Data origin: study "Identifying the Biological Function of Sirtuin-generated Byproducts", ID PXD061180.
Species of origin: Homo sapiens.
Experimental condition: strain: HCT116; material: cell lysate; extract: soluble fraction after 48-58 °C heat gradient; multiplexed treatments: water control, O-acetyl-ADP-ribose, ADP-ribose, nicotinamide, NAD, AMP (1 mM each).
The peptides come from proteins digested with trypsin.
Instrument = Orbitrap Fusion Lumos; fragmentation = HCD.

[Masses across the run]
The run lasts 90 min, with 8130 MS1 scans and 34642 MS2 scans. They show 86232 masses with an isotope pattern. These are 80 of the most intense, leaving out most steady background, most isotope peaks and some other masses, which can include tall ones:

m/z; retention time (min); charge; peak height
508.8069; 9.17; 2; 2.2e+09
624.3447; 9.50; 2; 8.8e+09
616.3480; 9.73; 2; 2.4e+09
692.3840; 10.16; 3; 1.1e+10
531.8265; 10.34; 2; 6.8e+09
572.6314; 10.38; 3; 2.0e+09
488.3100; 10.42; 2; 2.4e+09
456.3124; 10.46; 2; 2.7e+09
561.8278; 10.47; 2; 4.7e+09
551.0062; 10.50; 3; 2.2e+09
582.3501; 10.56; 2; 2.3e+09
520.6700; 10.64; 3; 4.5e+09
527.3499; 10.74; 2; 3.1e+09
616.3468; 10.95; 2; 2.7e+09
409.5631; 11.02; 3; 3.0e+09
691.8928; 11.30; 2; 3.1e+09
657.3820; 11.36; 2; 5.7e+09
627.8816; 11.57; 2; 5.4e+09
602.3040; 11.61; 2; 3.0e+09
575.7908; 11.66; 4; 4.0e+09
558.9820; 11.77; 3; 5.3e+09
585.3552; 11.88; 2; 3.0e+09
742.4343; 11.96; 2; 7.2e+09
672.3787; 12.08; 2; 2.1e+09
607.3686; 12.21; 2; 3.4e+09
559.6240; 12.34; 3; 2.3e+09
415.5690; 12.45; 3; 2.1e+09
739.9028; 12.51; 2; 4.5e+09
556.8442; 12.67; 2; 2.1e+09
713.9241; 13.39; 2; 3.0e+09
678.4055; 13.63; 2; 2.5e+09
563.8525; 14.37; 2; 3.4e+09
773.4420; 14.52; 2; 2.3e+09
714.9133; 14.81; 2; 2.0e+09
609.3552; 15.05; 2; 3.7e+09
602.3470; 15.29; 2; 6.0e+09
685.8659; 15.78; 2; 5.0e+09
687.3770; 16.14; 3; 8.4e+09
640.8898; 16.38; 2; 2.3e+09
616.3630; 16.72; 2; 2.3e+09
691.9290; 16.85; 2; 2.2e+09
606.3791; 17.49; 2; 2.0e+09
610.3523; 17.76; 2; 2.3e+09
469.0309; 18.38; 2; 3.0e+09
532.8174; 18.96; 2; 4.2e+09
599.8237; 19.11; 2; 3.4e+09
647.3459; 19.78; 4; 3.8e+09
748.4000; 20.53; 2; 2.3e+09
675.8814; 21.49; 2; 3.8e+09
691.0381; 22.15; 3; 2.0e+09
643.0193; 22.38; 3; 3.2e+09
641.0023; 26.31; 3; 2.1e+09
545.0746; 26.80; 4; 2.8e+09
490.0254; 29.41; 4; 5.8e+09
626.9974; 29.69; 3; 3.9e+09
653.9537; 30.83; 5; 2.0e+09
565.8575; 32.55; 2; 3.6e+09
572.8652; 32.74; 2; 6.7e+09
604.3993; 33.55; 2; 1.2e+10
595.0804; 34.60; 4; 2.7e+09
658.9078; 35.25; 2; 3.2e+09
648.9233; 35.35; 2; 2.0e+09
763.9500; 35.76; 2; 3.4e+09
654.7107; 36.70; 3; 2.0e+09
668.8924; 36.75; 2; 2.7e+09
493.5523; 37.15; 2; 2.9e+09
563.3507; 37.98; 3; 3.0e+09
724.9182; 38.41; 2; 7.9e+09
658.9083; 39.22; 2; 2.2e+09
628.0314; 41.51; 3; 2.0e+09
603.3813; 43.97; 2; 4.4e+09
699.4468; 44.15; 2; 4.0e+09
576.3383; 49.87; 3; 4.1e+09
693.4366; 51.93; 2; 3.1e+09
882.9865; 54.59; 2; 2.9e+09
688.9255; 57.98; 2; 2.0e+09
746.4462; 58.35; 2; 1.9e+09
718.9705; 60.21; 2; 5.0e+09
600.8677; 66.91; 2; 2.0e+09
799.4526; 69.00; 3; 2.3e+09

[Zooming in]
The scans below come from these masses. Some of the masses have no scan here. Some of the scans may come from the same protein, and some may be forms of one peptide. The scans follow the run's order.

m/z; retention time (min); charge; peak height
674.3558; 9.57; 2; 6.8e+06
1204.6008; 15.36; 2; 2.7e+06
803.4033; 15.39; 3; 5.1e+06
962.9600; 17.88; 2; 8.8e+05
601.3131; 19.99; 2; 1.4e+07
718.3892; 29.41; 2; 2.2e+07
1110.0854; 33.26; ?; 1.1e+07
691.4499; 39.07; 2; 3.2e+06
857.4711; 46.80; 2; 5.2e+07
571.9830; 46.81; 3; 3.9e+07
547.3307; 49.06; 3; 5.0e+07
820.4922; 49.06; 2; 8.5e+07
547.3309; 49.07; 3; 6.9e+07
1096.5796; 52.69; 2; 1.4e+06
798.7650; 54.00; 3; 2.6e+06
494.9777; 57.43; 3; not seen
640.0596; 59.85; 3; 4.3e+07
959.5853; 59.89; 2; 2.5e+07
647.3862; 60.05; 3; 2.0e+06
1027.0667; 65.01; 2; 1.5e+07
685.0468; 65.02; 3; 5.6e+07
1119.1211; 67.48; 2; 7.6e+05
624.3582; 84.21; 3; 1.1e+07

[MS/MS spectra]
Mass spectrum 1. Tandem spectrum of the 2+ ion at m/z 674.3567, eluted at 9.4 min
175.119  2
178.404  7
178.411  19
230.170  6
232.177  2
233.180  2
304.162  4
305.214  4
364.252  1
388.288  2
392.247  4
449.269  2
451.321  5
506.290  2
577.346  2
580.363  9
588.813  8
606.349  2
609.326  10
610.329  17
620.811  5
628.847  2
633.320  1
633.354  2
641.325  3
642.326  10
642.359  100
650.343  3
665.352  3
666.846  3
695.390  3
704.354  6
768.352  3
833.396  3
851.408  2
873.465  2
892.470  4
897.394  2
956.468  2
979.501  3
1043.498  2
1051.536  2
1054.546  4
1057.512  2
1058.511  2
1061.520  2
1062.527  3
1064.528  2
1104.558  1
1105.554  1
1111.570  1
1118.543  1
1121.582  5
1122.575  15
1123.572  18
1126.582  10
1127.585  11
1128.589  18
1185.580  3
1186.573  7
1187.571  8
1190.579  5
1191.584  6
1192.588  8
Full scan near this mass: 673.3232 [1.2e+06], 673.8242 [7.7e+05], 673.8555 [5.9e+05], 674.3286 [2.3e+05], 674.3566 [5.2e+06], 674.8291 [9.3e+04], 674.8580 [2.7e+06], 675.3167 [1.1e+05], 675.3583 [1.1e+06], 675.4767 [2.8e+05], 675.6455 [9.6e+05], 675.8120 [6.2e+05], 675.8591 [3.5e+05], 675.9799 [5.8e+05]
Possible peptides:
  [TMTpro]-SGGM[Oxidation]DEK[TMTpro], probability 90%
From: Leukocyte surface antigen CD47 (CD47, Q08722)
Explained peaks:
451.321	y1
580.363	y2
695.390	y3
956.468	y6
392.247	b1
449.269	b2
506.290	b3
768.352	b5
897.394	b6
892.470	y6-CH4SO
704.354	b5-CH4SO
833.396	b6-CH4SO
364.252	a1
642.359	prec-CH4SO^2
665.352	prec-H2O^2
305.214	cleaved tag

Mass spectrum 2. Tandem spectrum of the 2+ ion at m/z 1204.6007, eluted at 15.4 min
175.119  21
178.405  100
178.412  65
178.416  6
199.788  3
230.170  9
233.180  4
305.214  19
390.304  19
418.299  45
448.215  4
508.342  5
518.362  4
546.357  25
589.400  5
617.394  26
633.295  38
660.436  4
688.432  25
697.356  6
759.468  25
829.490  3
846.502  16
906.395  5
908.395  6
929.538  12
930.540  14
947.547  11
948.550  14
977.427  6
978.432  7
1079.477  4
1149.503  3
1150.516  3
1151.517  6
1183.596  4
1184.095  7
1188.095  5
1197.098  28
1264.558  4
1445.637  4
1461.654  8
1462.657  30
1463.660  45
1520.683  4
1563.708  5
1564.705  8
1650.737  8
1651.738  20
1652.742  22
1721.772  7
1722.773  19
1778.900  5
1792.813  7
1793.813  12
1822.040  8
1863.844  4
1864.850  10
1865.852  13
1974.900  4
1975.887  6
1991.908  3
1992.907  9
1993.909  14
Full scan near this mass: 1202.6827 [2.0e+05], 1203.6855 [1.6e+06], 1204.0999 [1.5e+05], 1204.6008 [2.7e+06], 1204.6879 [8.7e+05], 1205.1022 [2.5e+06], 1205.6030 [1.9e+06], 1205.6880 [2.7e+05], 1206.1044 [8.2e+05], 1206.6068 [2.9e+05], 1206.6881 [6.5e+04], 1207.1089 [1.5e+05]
Possible peptides:
  [TMTpro]-IQAAASTPTNATAASDANTGDR, probability 99%
From: Glycogen synthase kinase-3 beta (GSK3B, P49841)
Explained peaks:
175.119	y1
448.215	y4
633.295	y6
906.395	y9
977.427	y10
1149.503	y12
1461.654	y15
418.299	b1
546.357	b2
617.394	b3
688.432	b4
759.468	b5
846.502	b6
947.547	b7
929.538	b7-H2O
390.304	a1
518.362	a2
589.400	a3
660.436	a4
305.214	cleaved tag
930.540	b7-H2O iso1
978.432	y10 iso1
1150.516	y12 iso1

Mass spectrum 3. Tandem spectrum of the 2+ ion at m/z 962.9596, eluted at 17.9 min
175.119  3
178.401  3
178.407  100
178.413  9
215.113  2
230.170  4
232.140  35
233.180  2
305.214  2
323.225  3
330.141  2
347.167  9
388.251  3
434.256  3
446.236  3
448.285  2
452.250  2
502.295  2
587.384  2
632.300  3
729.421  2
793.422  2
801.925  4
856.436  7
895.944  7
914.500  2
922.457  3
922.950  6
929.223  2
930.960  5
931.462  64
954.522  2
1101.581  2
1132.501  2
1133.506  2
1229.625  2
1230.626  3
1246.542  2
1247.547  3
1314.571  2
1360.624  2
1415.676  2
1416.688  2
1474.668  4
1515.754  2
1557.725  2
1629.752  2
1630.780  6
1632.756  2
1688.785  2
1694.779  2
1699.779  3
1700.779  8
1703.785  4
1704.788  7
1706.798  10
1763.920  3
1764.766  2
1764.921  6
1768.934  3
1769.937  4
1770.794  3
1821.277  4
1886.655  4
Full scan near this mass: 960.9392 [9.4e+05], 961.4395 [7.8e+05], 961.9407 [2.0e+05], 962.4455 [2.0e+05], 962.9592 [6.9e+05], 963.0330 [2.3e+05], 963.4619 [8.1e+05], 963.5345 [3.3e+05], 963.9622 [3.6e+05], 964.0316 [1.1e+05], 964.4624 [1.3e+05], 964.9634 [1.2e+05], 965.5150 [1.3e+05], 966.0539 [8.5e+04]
Possible peptides:
  [TMTpro]-M[Oxidation]NINGQWEGEVN[Deamidated]GR, probability 99%
From: Crk-like protein (CRKL, P46109)
Explained peaks:
175.119	y1
232.140	y2
347.167	y3
446.236	y4
632.300	y6
1132.501	y10
1246.542	y11
452.250	b1
793.422	b4
215.113	y2-NH3
330.141	y3-NH3
502.295	b2-CH4SO
729.421	b4-CH4SO
914.500	b6-CH4SO
1229.625	b8-CH4SO
930.960	prec-CH4SO^2
305.214	cleaved tag
1133.506	y10 iso1
1230.626	b8-CH4SO iso1
1247.547	y11 iso1

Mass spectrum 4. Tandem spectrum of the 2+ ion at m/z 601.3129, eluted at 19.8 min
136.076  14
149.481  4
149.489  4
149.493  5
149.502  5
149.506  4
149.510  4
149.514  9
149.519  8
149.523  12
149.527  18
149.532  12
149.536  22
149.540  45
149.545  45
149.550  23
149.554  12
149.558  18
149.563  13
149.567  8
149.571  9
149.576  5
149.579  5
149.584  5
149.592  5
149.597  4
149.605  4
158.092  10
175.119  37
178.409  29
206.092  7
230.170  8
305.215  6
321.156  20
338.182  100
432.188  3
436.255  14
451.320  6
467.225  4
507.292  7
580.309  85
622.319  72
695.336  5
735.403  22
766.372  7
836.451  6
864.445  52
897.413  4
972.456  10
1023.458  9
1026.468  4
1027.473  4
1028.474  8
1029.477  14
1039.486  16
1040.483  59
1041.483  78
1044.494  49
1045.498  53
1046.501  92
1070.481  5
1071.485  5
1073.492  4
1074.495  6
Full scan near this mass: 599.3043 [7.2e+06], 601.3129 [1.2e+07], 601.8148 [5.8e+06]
Possible peptides:
  [TMTpro]-MADIEYR, probability 99%
From: Replication factor C subunit 5 (RFC5, P40937)
Explained peaks:
175.119	y1
338.182	y2
467.225	y3
580.309	y4
695.336	y5
766.372	y6
436.255	b1
507.292	b2
622.319	b3
735.403	b4
864.445	b5
158.092	y1-NH3
321.156	y2-NH3
836.451	a5
136.076	immonium Y
305.215	cleaved tag

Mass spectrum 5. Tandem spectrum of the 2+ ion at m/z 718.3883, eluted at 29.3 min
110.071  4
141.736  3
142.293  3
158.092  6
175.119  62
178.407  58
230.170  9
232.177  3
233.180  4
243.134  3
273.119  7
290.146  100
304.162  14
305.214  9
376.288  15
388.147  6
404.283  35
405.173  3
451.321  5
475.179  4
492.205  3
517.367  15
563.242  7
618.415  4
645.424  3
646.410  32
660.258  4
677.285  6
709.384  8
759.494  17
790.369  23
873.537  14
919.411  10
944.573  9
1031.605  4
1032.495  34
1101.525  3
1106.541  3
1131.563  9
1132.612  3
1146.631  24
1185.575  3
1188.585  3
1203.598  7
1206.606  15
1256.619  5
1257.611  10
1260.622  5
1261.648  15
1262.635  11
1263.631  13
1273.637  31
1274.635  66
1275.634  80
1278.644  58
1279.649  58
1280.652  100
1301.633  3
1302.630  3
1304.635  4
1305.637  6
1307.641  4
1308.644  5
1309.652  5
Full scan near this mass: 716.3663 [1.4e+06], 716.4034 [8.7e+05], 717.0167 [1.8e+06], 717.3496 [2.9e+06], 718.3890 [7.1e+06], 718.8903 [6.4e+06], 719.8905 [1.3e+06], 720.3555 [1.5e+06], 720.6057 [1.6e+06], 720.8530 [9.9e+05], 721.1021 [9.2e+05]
Possible peptides:
  [TMTpro]-VLELNASDDR, probability 99%
From: Replication factor C subunit 5 (RFC5, P40937)
Explained peaks:
175.119	y1
290.146	y2
405.173	y3
492.205	y4
563.242	y5
677.285	y6
790.369	y7
919.411	y8
1032.495	y9
404.283	b1
517.367	b2
646.410	b3
759.494	b4
873.537	b5
944.573	b6
1031.605	b7
1146.631	b8
1261.648	b9
158.092	y1-NH3
273.119	y2-NH3
388.147	y3-NH3
475.179	y4-NH3
660.258	y6-NH3
376.288	a1
618.415	a3
709.384	prec-H2O^2
243.134	internal LE
305.214	cleaved tag

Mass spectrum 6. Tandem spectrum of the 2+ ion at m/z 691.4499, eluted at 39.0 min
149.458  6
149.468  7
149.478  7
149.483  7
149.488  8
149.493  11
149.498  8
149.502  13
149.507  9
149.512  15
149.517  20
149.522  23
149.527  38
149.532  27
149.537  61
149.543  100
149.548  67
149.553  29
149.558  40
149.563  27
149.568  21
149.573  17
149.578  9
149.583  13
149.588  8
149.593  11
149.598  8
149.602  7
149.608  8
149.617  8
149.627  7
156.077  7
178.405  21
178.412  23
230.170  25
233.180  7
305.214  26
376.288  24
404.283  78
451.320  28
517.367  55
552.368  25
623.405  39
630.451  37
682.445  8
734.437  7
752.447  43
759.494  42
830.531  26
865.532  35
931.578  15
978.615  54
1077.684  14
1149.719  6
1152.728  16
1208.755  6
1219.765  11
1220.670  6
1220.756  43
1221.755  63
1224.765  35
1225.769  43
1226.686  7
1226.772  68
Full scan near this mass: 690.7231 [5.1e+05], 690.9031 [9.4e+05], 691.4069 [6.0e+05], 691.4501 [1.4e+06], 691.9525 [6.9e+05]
Possible peptides:
  [TMTpro]-VLIEATK[TMTpro], probability 99%
From: Armadillo repeat-containing protein 6 (ARMC6, Q6NXE6)
Explained peaks:
451.320	y1
552.368	y2
623.405	y3
752.447	y4
865.532	y5
978.615	y6
404.283	b1
517.367	b2
630.451	b3
759.494	b4
830.531	b5
931.578	b6
734.437	y4-H2O
376.288	a1
682.445	prec-H2O^2
305.214	cleaved tag

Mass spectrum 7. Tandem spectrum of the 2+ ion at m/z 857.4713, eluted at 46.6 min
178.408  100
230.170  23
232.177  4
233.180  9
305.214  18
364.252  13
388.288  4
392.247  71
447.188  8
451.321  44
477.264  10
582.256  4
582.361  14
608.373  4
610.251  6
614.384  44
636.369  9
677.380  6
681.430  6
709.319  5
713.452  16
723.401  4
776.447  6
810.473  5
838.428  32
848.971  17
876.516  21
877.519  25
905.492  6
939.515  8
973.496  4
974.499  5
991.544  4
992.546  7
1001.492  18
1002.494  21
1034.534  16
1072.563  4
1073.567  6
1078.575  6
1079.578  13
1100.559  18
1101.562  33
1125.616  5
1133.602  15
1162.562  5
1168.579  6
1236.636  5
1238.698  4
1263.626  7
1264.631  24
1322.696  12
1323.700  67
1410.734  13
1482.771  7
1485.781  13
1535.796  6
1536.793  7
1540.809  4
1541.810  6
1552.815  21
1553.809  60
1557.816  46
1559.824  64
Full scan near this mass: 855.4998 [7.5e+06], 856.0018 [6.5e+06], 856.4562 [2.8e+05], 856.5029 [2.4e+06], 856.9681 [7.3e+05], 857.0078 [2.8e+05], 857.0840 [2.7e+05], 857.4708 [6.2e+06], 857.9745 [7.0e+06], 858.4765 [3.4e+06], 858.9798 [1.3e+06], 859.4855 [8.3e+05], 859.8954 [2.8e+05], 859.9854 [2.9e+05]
Possible peptides:
  [TMTpro]-SPFSDYVYK[TMTpro], probability 99%
From: Dihydropyrimidinase-related protein 3 (DPYSL3, Q14195)
Explained peaks:
451.321	y1
614.384	y2
713.452	y3
876.516	y4
991.544	y5
1078.575	y6
1322.696	y8
392.247	b1
636.369	b3
723.401	b4
838.428	b5
1001.492	b6
1100.559	b7
1263.626	b8
364.252	a1
608.373	a3
973.496	a6
1072.563	a7
447.188	internal PFSD
610.251	internal PFSDY
709.319	internal PFSDYV
305.214	cleaved tag
974.499	a6 iso1
1002.494	b6 iso1

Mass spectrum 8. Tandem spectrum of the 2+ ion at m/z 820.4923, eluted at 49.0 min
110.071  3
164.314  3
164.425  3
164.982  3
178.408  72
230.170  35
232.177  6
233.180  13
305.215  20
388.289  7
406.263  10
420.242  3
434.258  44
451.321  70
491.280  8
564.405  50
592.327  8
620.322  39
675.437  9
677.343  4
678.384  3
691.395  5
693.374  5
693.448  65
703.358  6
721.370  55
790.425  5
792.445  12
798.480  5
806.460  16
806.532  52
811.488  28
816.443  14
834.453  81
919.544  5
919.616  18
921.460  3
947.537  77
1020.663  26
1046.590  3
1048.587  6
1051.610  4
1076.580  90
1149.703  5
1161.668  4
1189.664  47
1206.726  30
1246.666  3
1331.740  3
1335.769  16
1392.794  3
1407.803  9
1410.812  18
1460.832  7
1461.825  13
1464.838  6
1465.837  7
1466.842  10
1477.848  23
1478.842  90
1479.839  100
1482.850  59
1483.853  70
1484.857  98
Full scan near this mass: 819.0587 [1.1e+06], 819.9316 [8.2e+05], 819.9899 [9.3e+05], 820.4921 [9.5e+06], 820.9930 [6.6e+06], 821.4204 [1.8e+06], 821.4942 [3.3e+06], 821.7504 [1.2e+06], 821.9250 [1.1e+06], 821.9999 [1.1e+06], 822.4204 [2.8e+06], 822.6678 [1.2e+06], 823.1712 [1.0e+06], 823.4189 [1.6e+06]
Possible peptides:
  [TMTpro]-EGETIIELK[TMTpro], probability 99%
From: Leukocyte surface antigen CD47 (CD47, Q08722)
Explained peaks:
451.321	y1
564.405	y2
693.448	y3
806.532	y4
919.616	y5
1020.663	y6
1149.703	y7
1206.726	y8
434.258	b1
491.280	b2
620.322	b3
721.370	b4
834.453	b5
947.537	b6
1076.580	b7
1189.664	b8
675.437	y3-H2O
703.358	b4-H2O
816.443	b5-H2O
406.263	a1
592.327	a3
693.374	a4
806.460	a5
919.544	a6
1048.587	a7
1161.668	a8
811.488	prec-H2O^2
305.215	cleaved tag

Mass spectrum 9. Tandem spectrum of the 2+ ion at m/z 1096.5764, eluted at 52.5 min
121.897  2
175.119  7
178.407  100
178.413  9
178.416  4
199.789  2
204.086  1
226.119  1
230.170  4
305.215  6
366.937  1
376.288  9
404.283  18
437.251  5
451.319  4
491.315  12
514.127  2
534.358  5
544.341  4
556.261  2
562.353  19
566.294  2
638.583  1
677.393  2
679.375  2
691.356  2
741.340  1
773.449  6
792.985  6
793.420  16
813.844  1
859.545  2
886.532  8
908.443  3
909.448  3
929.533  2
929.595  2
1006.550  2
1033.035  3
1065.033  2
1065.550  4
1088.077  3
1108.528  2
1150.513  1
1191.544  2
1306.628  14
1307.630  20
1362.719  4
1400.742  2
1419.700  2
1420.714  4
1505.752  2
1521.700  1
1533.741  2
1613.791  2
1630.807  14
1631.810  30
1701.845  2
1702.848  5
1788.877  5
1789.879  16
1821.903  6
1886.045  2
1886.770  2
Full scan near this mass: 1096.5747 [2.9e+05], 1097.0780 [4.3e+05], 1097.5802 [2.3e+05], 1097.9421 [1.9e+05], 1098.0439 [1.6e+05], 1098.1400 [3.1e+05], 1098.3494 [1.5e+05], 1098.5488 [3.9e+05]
Possible peptides:
  [TMTpro]-VSAPNLPTAEDNLEYVR, probability 99%
From: Crk-like protein (CRKL, P46109)
Explained peaks:
175.119	y1
437.251	y3
566.294	y4
679.375	y5
793.420	y6
908.443	y7
1108.528	y9
1306.628	y11
1419.700	y12
1630.807	y14
1701.845	y15
1788.877	y16
404.283	b1
491.315	b2
562.353	b3
773.449	b5
886.532	b6
1613.791	y14-NH3
544.341	b3-H2O
376.288	a1
534.358	a3
305.215	cleaved tag
909.448	y7 iso1
1307.630	y11 iso1

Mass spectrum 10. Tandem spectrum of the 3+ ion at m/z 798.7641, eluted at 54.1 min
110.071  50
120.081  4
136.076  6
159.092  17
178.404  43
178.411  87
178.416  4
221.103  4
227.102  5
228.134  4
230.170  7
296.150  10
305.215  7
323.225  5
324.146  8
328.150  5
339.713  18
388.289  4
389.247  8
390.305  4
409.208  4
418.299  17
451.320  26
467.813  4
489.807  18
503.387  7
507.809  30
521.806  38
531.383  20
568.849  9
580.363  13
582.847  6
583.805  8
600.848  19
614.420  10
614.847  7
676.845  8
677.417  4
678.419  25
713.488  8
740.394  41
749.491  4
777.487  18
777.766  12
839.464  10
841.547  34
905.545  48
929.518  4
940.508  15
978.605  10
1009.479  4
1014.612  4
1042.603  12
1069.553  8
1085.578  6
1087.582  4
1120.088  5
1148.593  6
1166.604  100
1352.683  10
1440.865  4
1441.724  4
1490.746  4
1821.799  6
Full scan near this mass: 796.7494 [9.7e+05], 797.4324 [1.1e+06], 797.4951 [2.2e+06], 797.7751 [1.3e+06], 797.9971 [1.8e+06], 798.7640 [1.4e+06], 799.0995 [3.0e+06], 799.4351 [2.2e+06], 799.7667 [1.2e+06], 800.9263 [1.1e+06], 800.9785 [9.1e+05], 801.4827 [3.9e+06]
Possible peptides:
  [TMTpro]-LIM[Oxidation]VQHWPETVC[Carbamidomethyl]EK[TMTpro], probability 99%
From: Ribonuclease T2 (RNASET2, O00584)
Explained peaks:
451.320	y1
580.363	y2
740.394	y3
839.464	y4
940.508	y5
1069.553	y6
1166.604	y7
583.805	y7^2
1352.683	y8
676.845	y8^2
418.299	b1
531.383	b2
678.419	b3
777.487	b4
905.545	b5
1042.603	b6
521.806	b6^2
614.847	b7^2
1148.593	y7-H2O
614.420	b3-CH4SO
713.488	b4-CH4SO
841.547	b5-CH4SO
978.605	b6-CH4SO
390.305	a1
503.387	a2
749.491	a4
1014.612	a6
227.102	internal PE
228.134	internal VQ
296.150	internal HW-CO
324.146	internal HW
328.150	internal PET
110.071	immonium H
159.092	immonium W
305.215	cleaved tag

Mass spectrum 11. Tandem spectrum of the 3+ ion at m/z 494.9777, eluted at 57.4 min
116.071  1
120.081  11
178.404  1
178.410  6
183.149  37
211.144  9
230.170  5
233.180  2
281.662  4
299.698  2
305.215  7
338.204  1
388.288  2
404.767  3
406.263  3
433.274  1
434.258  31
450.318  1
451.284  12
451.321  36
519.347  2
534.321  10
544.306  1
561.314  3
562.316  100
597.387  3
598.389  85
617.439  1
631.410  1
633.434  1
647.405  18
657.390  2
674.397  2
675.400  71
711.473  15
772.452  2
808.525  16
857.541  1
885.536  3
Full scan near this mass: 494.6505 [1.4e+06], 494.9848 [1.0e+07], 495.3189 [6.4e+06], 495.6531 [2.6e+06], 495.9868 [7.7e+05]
Possible peptides:
  [TMTpro]-EQLPIFK[TMTpro], probability 99%
From: Transcription factor A, mitochondrial (TFAM, Q00059)
Explained peaks:
451.321	y1
598.389	y2
299.698	y2^2
711.473	y3
808.525	y4
404.767	y4^2
434.258	b1
562.316	b2
675.400	b3
772.452	b4
885.536	b5
544.306	b2-H2O
657.390	b3-H2O
406.263	a1
534.321	a2
647.405	a3
857.541	a5
183.149	internal LP-CO
211.144	internal LP
120.081	immonium F
305.215	cleaved tag

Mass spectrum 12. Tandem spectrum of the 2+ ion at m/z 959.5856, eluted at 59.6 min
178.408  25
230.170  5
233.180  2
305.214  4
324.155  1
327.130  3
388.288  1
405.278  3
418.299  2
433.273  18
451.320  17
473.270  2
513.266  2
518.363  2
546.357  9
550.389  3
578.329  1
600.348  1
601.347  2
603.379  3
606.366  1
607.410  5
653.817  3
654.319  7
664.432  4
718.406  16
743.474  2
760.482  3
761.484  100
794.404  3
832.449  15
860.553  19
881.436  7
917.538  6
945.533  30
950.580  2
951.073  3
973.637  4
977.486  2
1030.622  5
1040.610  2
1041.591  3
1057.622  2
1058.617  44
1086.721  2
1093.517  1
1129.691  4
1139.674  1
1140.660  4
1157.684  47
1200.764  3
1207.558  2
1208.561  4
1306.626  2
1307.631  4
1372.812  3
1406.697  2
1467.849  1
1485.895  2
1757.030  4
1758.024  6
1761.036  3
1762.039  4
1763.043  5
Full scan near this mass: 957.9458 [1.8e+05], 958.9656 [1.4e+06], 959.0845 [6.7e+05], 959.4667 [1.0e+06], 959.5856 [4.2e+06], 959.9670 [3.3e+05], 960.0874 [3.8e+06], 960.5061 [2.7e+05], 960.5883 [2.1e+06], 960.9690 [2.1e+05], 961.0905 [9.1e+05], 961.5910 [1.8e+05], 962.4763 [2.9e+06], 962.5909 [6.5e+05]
Possible peptides:
  [TMTpro]-QIGDNLIVPGGVK[TMTpro], probability 99%
From: Dihydropyrimidinase-related protein 3 (DPYSL3, Q14195)
Explained peaks:
451.320	y1
550.389	y2
607.410	y3
664.432	y4
761.484	y5
860.553	y6
973.637	y7
1086.721	y8
1200.764	y9
1372.812	y11
1485.895	y12
433.273	b1
546.357	b2
603.379	b3
718.406	b4
832.449	b5
945.533	b6
1058.617	b7
1157.684	b8
1467.849	b12
1040.610	b7-H2O
1041.591	b7-NH3
1139.674	b8-H2O
1140.660	b8-NH3
405.278	a1
518.363	a2
917.538	a6
1030.622	a7
1129.691	a8
950.580	prec-H2O^2
951.073	prec-NH3^2
305.214	cleaved tag

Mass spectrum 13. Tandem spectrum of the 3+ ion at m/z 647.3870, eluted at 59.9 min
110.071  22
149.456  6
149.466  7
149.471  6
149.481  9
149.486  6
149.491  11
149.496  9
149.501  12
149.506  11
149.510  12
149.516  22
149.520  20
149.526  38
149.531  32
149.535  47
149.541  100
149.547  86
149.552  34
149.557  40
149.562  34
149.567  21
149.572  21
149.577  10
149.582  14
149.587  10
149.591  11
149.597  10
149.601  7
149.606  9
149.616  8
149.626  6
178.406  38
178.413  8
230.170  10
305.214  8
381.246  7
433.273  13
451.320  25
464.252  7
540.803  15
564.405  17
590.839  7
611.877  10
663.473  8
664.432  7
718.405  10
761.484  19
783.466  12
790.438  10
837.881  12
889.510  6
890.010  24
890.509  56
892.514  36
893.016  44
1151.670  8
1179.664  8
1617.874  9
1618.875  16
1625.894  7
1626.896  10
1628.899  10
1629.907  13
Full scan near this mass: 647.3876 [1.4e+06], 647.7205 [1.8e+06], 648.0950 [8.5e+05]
Possible peptides: unidentified

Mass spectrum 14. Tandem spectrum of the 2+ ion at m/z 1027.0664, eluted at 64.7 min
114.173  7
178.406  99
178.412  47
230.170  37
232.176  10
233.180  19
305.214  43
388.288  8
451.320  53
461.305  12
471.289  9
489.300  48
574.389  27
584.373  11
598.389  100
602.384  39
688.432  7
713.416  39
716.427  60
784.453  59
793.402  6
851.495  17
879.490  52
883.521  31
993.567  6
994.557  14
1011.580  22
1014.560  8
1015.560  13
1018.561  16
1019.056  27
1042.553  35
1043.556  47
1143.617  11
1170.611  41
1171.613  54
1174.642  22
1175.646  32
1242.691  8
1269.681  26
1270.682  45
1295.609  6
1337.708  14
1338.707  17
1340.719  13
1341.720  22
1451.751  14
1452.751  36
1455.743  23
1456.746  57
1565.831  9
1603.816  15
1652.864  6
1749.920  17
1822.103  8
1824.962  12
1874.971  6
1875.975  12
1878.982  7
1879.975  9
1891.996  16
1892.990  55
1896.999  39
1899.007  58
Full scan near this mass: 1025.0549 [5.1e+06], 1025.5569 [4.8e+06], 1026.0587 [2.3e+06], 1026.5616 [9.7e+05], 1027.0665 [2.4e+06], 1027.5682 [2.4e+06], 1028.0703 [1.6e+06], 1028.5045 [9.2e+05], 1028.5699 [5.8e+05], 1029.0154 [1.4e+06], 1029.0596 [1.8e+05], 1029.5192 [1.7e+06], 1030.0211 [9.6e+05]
Possible peptides:
  [TMTpro]-PSINYYQVADFK[TMTpro], probability 99%
From: Ribonuclease T2 (RNASET2, O00584)
Explained peaks:
451.320	y1
598.389	y2
713.416	y3
784.453	y4
883.521	y5
1011.580	y6
1174.642	y7
1337.708	y8
1451.751	y9
489.300	b2
602.384	b3
716.427	b4
879.490	b5
1042.553	b6
1170.611	b7
1269.681	b8
1340.719	b9
1455.743	b10
993.567	y6-H2O
994.557	y6-NH3
471.289	b2-H2O
584.373	b3-H2O
461.305	a2
574.389	a3
688.432	a4
851.495	a5
1014.560	a6
1018.561	prec-NH3^2
305.214	cleaved tag
1019.056	prec-NH3^2 iso1
1171.613	b7 iso1
1338.707	y8 iso1

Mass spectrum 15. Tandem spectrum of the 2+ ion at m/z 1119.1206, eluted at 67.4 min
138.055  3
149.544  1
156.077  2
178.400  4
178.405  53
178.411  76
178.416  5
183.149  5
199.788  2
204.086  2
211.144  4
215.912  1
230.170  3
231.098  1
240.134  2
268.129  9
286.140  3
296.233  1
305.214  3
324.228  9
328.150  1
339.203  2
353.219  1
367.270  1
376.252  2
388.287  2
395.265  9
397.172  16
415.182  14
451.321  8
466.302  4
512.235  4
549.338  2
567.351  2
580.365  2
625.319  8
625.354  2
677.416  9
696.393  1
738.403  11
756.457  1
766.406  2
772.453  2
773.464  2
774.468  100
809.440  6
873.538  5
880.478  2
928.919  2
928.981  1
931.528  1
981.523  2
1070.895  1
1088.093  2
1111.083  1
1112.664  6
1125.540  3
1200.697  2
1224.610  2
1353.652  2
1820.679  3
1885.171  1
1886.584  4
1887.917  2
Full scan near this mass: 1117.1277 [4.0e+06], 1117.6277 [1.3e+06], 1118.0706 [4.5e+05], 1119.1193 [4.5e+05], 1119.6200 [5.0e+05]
Possible peptides:
  [Acetyl]-AATEPILAATGSPAAVPPEK[TMTpro], probability 99%
From: SCAN domain-containing protein 1 (SCAND1, P57086)
Explained peaks:
451.321	y1
580.365	y2
677.416	y3
774.468	y4
873.538	y5
1112.664	y8
286.140	b3
415.182	b4
512.235	b5
625.319	b6
738.403	b7
809.440	b8
880.478	b9
981.523	b10
756.457	y4-H2O
268.129	b3-H2O
397.172	b4-H2O
183.149	internal PI-CO
211.144	internal PI
231.098	internal TE
240.134	internal PAA
324.228	internal PIL
328.150	internal TEP
339.203	internal PAAV
395.265	internal PILA
466.302	internal PILAA
567.351	internal PILAAT
305.214	cleaved tag

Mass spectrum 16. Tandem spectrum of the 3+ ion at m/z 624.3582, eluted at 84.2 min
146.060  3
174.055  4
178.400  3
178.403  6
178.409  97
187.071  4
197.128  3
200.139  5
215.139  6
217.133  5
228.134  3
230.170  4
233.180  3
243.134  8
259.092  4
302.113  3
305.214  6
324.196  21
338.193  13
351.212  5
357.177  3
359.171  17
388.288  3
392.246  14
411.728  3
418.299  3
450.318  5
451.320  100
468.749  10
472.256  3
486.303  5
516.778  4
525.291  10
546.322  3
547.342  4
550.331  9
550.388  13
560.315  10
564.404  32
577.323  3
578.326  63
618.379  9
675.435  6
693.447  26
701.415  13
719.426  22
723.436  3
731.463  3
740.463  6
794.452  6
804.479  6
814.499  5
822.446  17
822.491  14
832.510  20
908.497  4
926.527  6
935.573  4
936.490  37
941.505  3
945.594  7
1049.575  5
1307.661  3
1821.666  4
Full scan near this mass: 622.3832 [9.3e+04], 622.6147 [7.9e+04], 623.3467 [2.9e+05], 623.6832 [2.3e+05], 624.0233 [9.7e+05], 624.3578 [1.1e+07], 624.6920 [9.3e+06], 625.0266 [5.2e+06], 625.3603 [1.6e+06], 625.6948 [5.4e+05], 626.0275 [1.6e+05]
Possible peptides:
  [TMTpro]-SWPFNLEEIK[TMTpro], probability 99%
From: Ribonuclease T2 (RNASET2, O00584)
Explained peaks:
451.320	y1
564.404	y2
693.447	y3
822.491	y4
935.573	y5
392.246	b1
578.326	b2
822.446	b4
936.490	b5
1049.575	b6
1307.661	b8
675.435	y3-H2O
804.479	y4-H2O
560.315	b2-H2O
550.331	a2
794.452	a4
908.497	a5
200.139	internal NL-CO
215.139	internal LE-CO
228.134	internal NL
243.134	internal LE
259.092	internal EE
357.177	internal NLE
359.171	internal PFN
472.256	internal PFNL
305.214	cleaved tag

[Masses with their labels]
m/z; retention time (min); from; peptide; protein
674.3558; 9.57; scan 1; [TMTpro]-SGGM[Oxidation]DEK[TMTpro]; CD47
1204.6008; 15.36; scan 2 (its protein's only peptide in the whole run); [TMTpro]-IQAAASTPTNATAASDANTGDR; GSK3B (rests on one peptide)
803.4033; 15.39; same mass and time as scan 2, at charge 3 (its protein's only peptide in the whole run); [TMTpro]-IQAAASTPTNATAASDANTGDR; GSK3B (rests on one peptide)
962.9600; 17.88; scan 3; [TMTpro]-M[Oxidation]NINGQWEGEVN[Deamidated]GR; CRKL
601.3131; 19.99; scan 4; [TMTpro]-MADIEYR; RFC5
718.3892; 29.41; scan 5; [TMTpro]-VLELNASDDR; RFC5
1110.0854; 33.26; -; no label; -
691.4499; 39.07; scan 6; [TMTpro]-VLIEATK[TMTpro]; ARMC6
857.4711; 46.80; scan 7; [TMTpro]-SPFSDYVYK[TMTpro]; DPYSL3
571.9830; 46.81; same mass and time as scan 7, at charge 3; [TMTpro]-SPFSDYVYK[TMTpro]; DPYSL3
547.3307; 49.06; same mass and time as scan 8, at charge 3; [TMTpro]-EGETIIELK[TMTpro]; CD47
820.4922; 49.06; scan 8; [TMTpro]-EGETIIELK[TMTpro]; CD47
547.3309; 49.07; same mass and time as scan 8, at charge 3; [TMTpro]-EGETIIELK[TMTpro]; CD47
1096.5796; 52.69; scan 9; [TMTpro]-VSAPNLPTAEDNLEYVR; CRKL
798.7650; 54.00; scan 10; [TMTpro]-LIM[Oxidation]VQHWPETVC[Carbamidomethyl]EK[TMTpro]; RNASET2
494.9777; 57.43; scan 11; [TMTpro]-EQLPIFK[TMTpro]; TFAM
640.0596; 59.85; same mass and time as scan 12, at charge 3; [TMTpro]-QIGDNLIVPGGVK[TMTpro]; DPYSL3
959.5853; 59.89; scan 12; [TMTpro]-QIGDNLIVPGGVK[TMTpro]; DPYSL3
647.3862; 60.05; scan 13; no label; -
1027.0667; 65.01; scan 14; [TMTpro]-PSINYYQVADFK[TMTpro]; RNASET2
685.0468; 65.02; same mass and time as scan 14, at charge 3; [TMTpro]-PSINYYQVADFK[TMTpro]; RNASET2
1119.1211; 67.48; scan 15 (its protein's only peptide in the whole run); [Acetyl]-AATEPILAATGSPAAVPPEK[TMTpro]; SCAND1 (rests on one peptide)
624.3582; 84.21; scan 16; [TMTpro]-SWPFNLEEIK[TMTpro]; RNASET2

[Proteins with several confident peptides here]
- Scans 1 and 8: 2 peptides of Leukocyte surface antigen CD47 (CD47, Q08722). These scans cover residues 122-130 and 169-175 of its 323 residues.
- Scans 3 and 9: 2 peptides of Crk-like protein (CRKL, P46109). These scans cover residues 113-129 and 269-282 of its 303 residues.
- Scans 4 and 5: 2 peptides of Replication factor C subunit 5 (RFC5, P40937). These scans cover residues 87-96 and 305-311 of its 340 residues.
- Scans 7 and 12: 2 peptides of Dihydropyrimidinase-related protein 3 (DPYSL3, Q14195). These scans cover residues 44-56 and 472-480 of its 570 residues.
- Scans 10, 14 and 16: 3 peptides of Ribonuclease T2 (RNASET2, O00584). These scans cover residues 37-50, 78-87 and 158-169 of its 256 residues.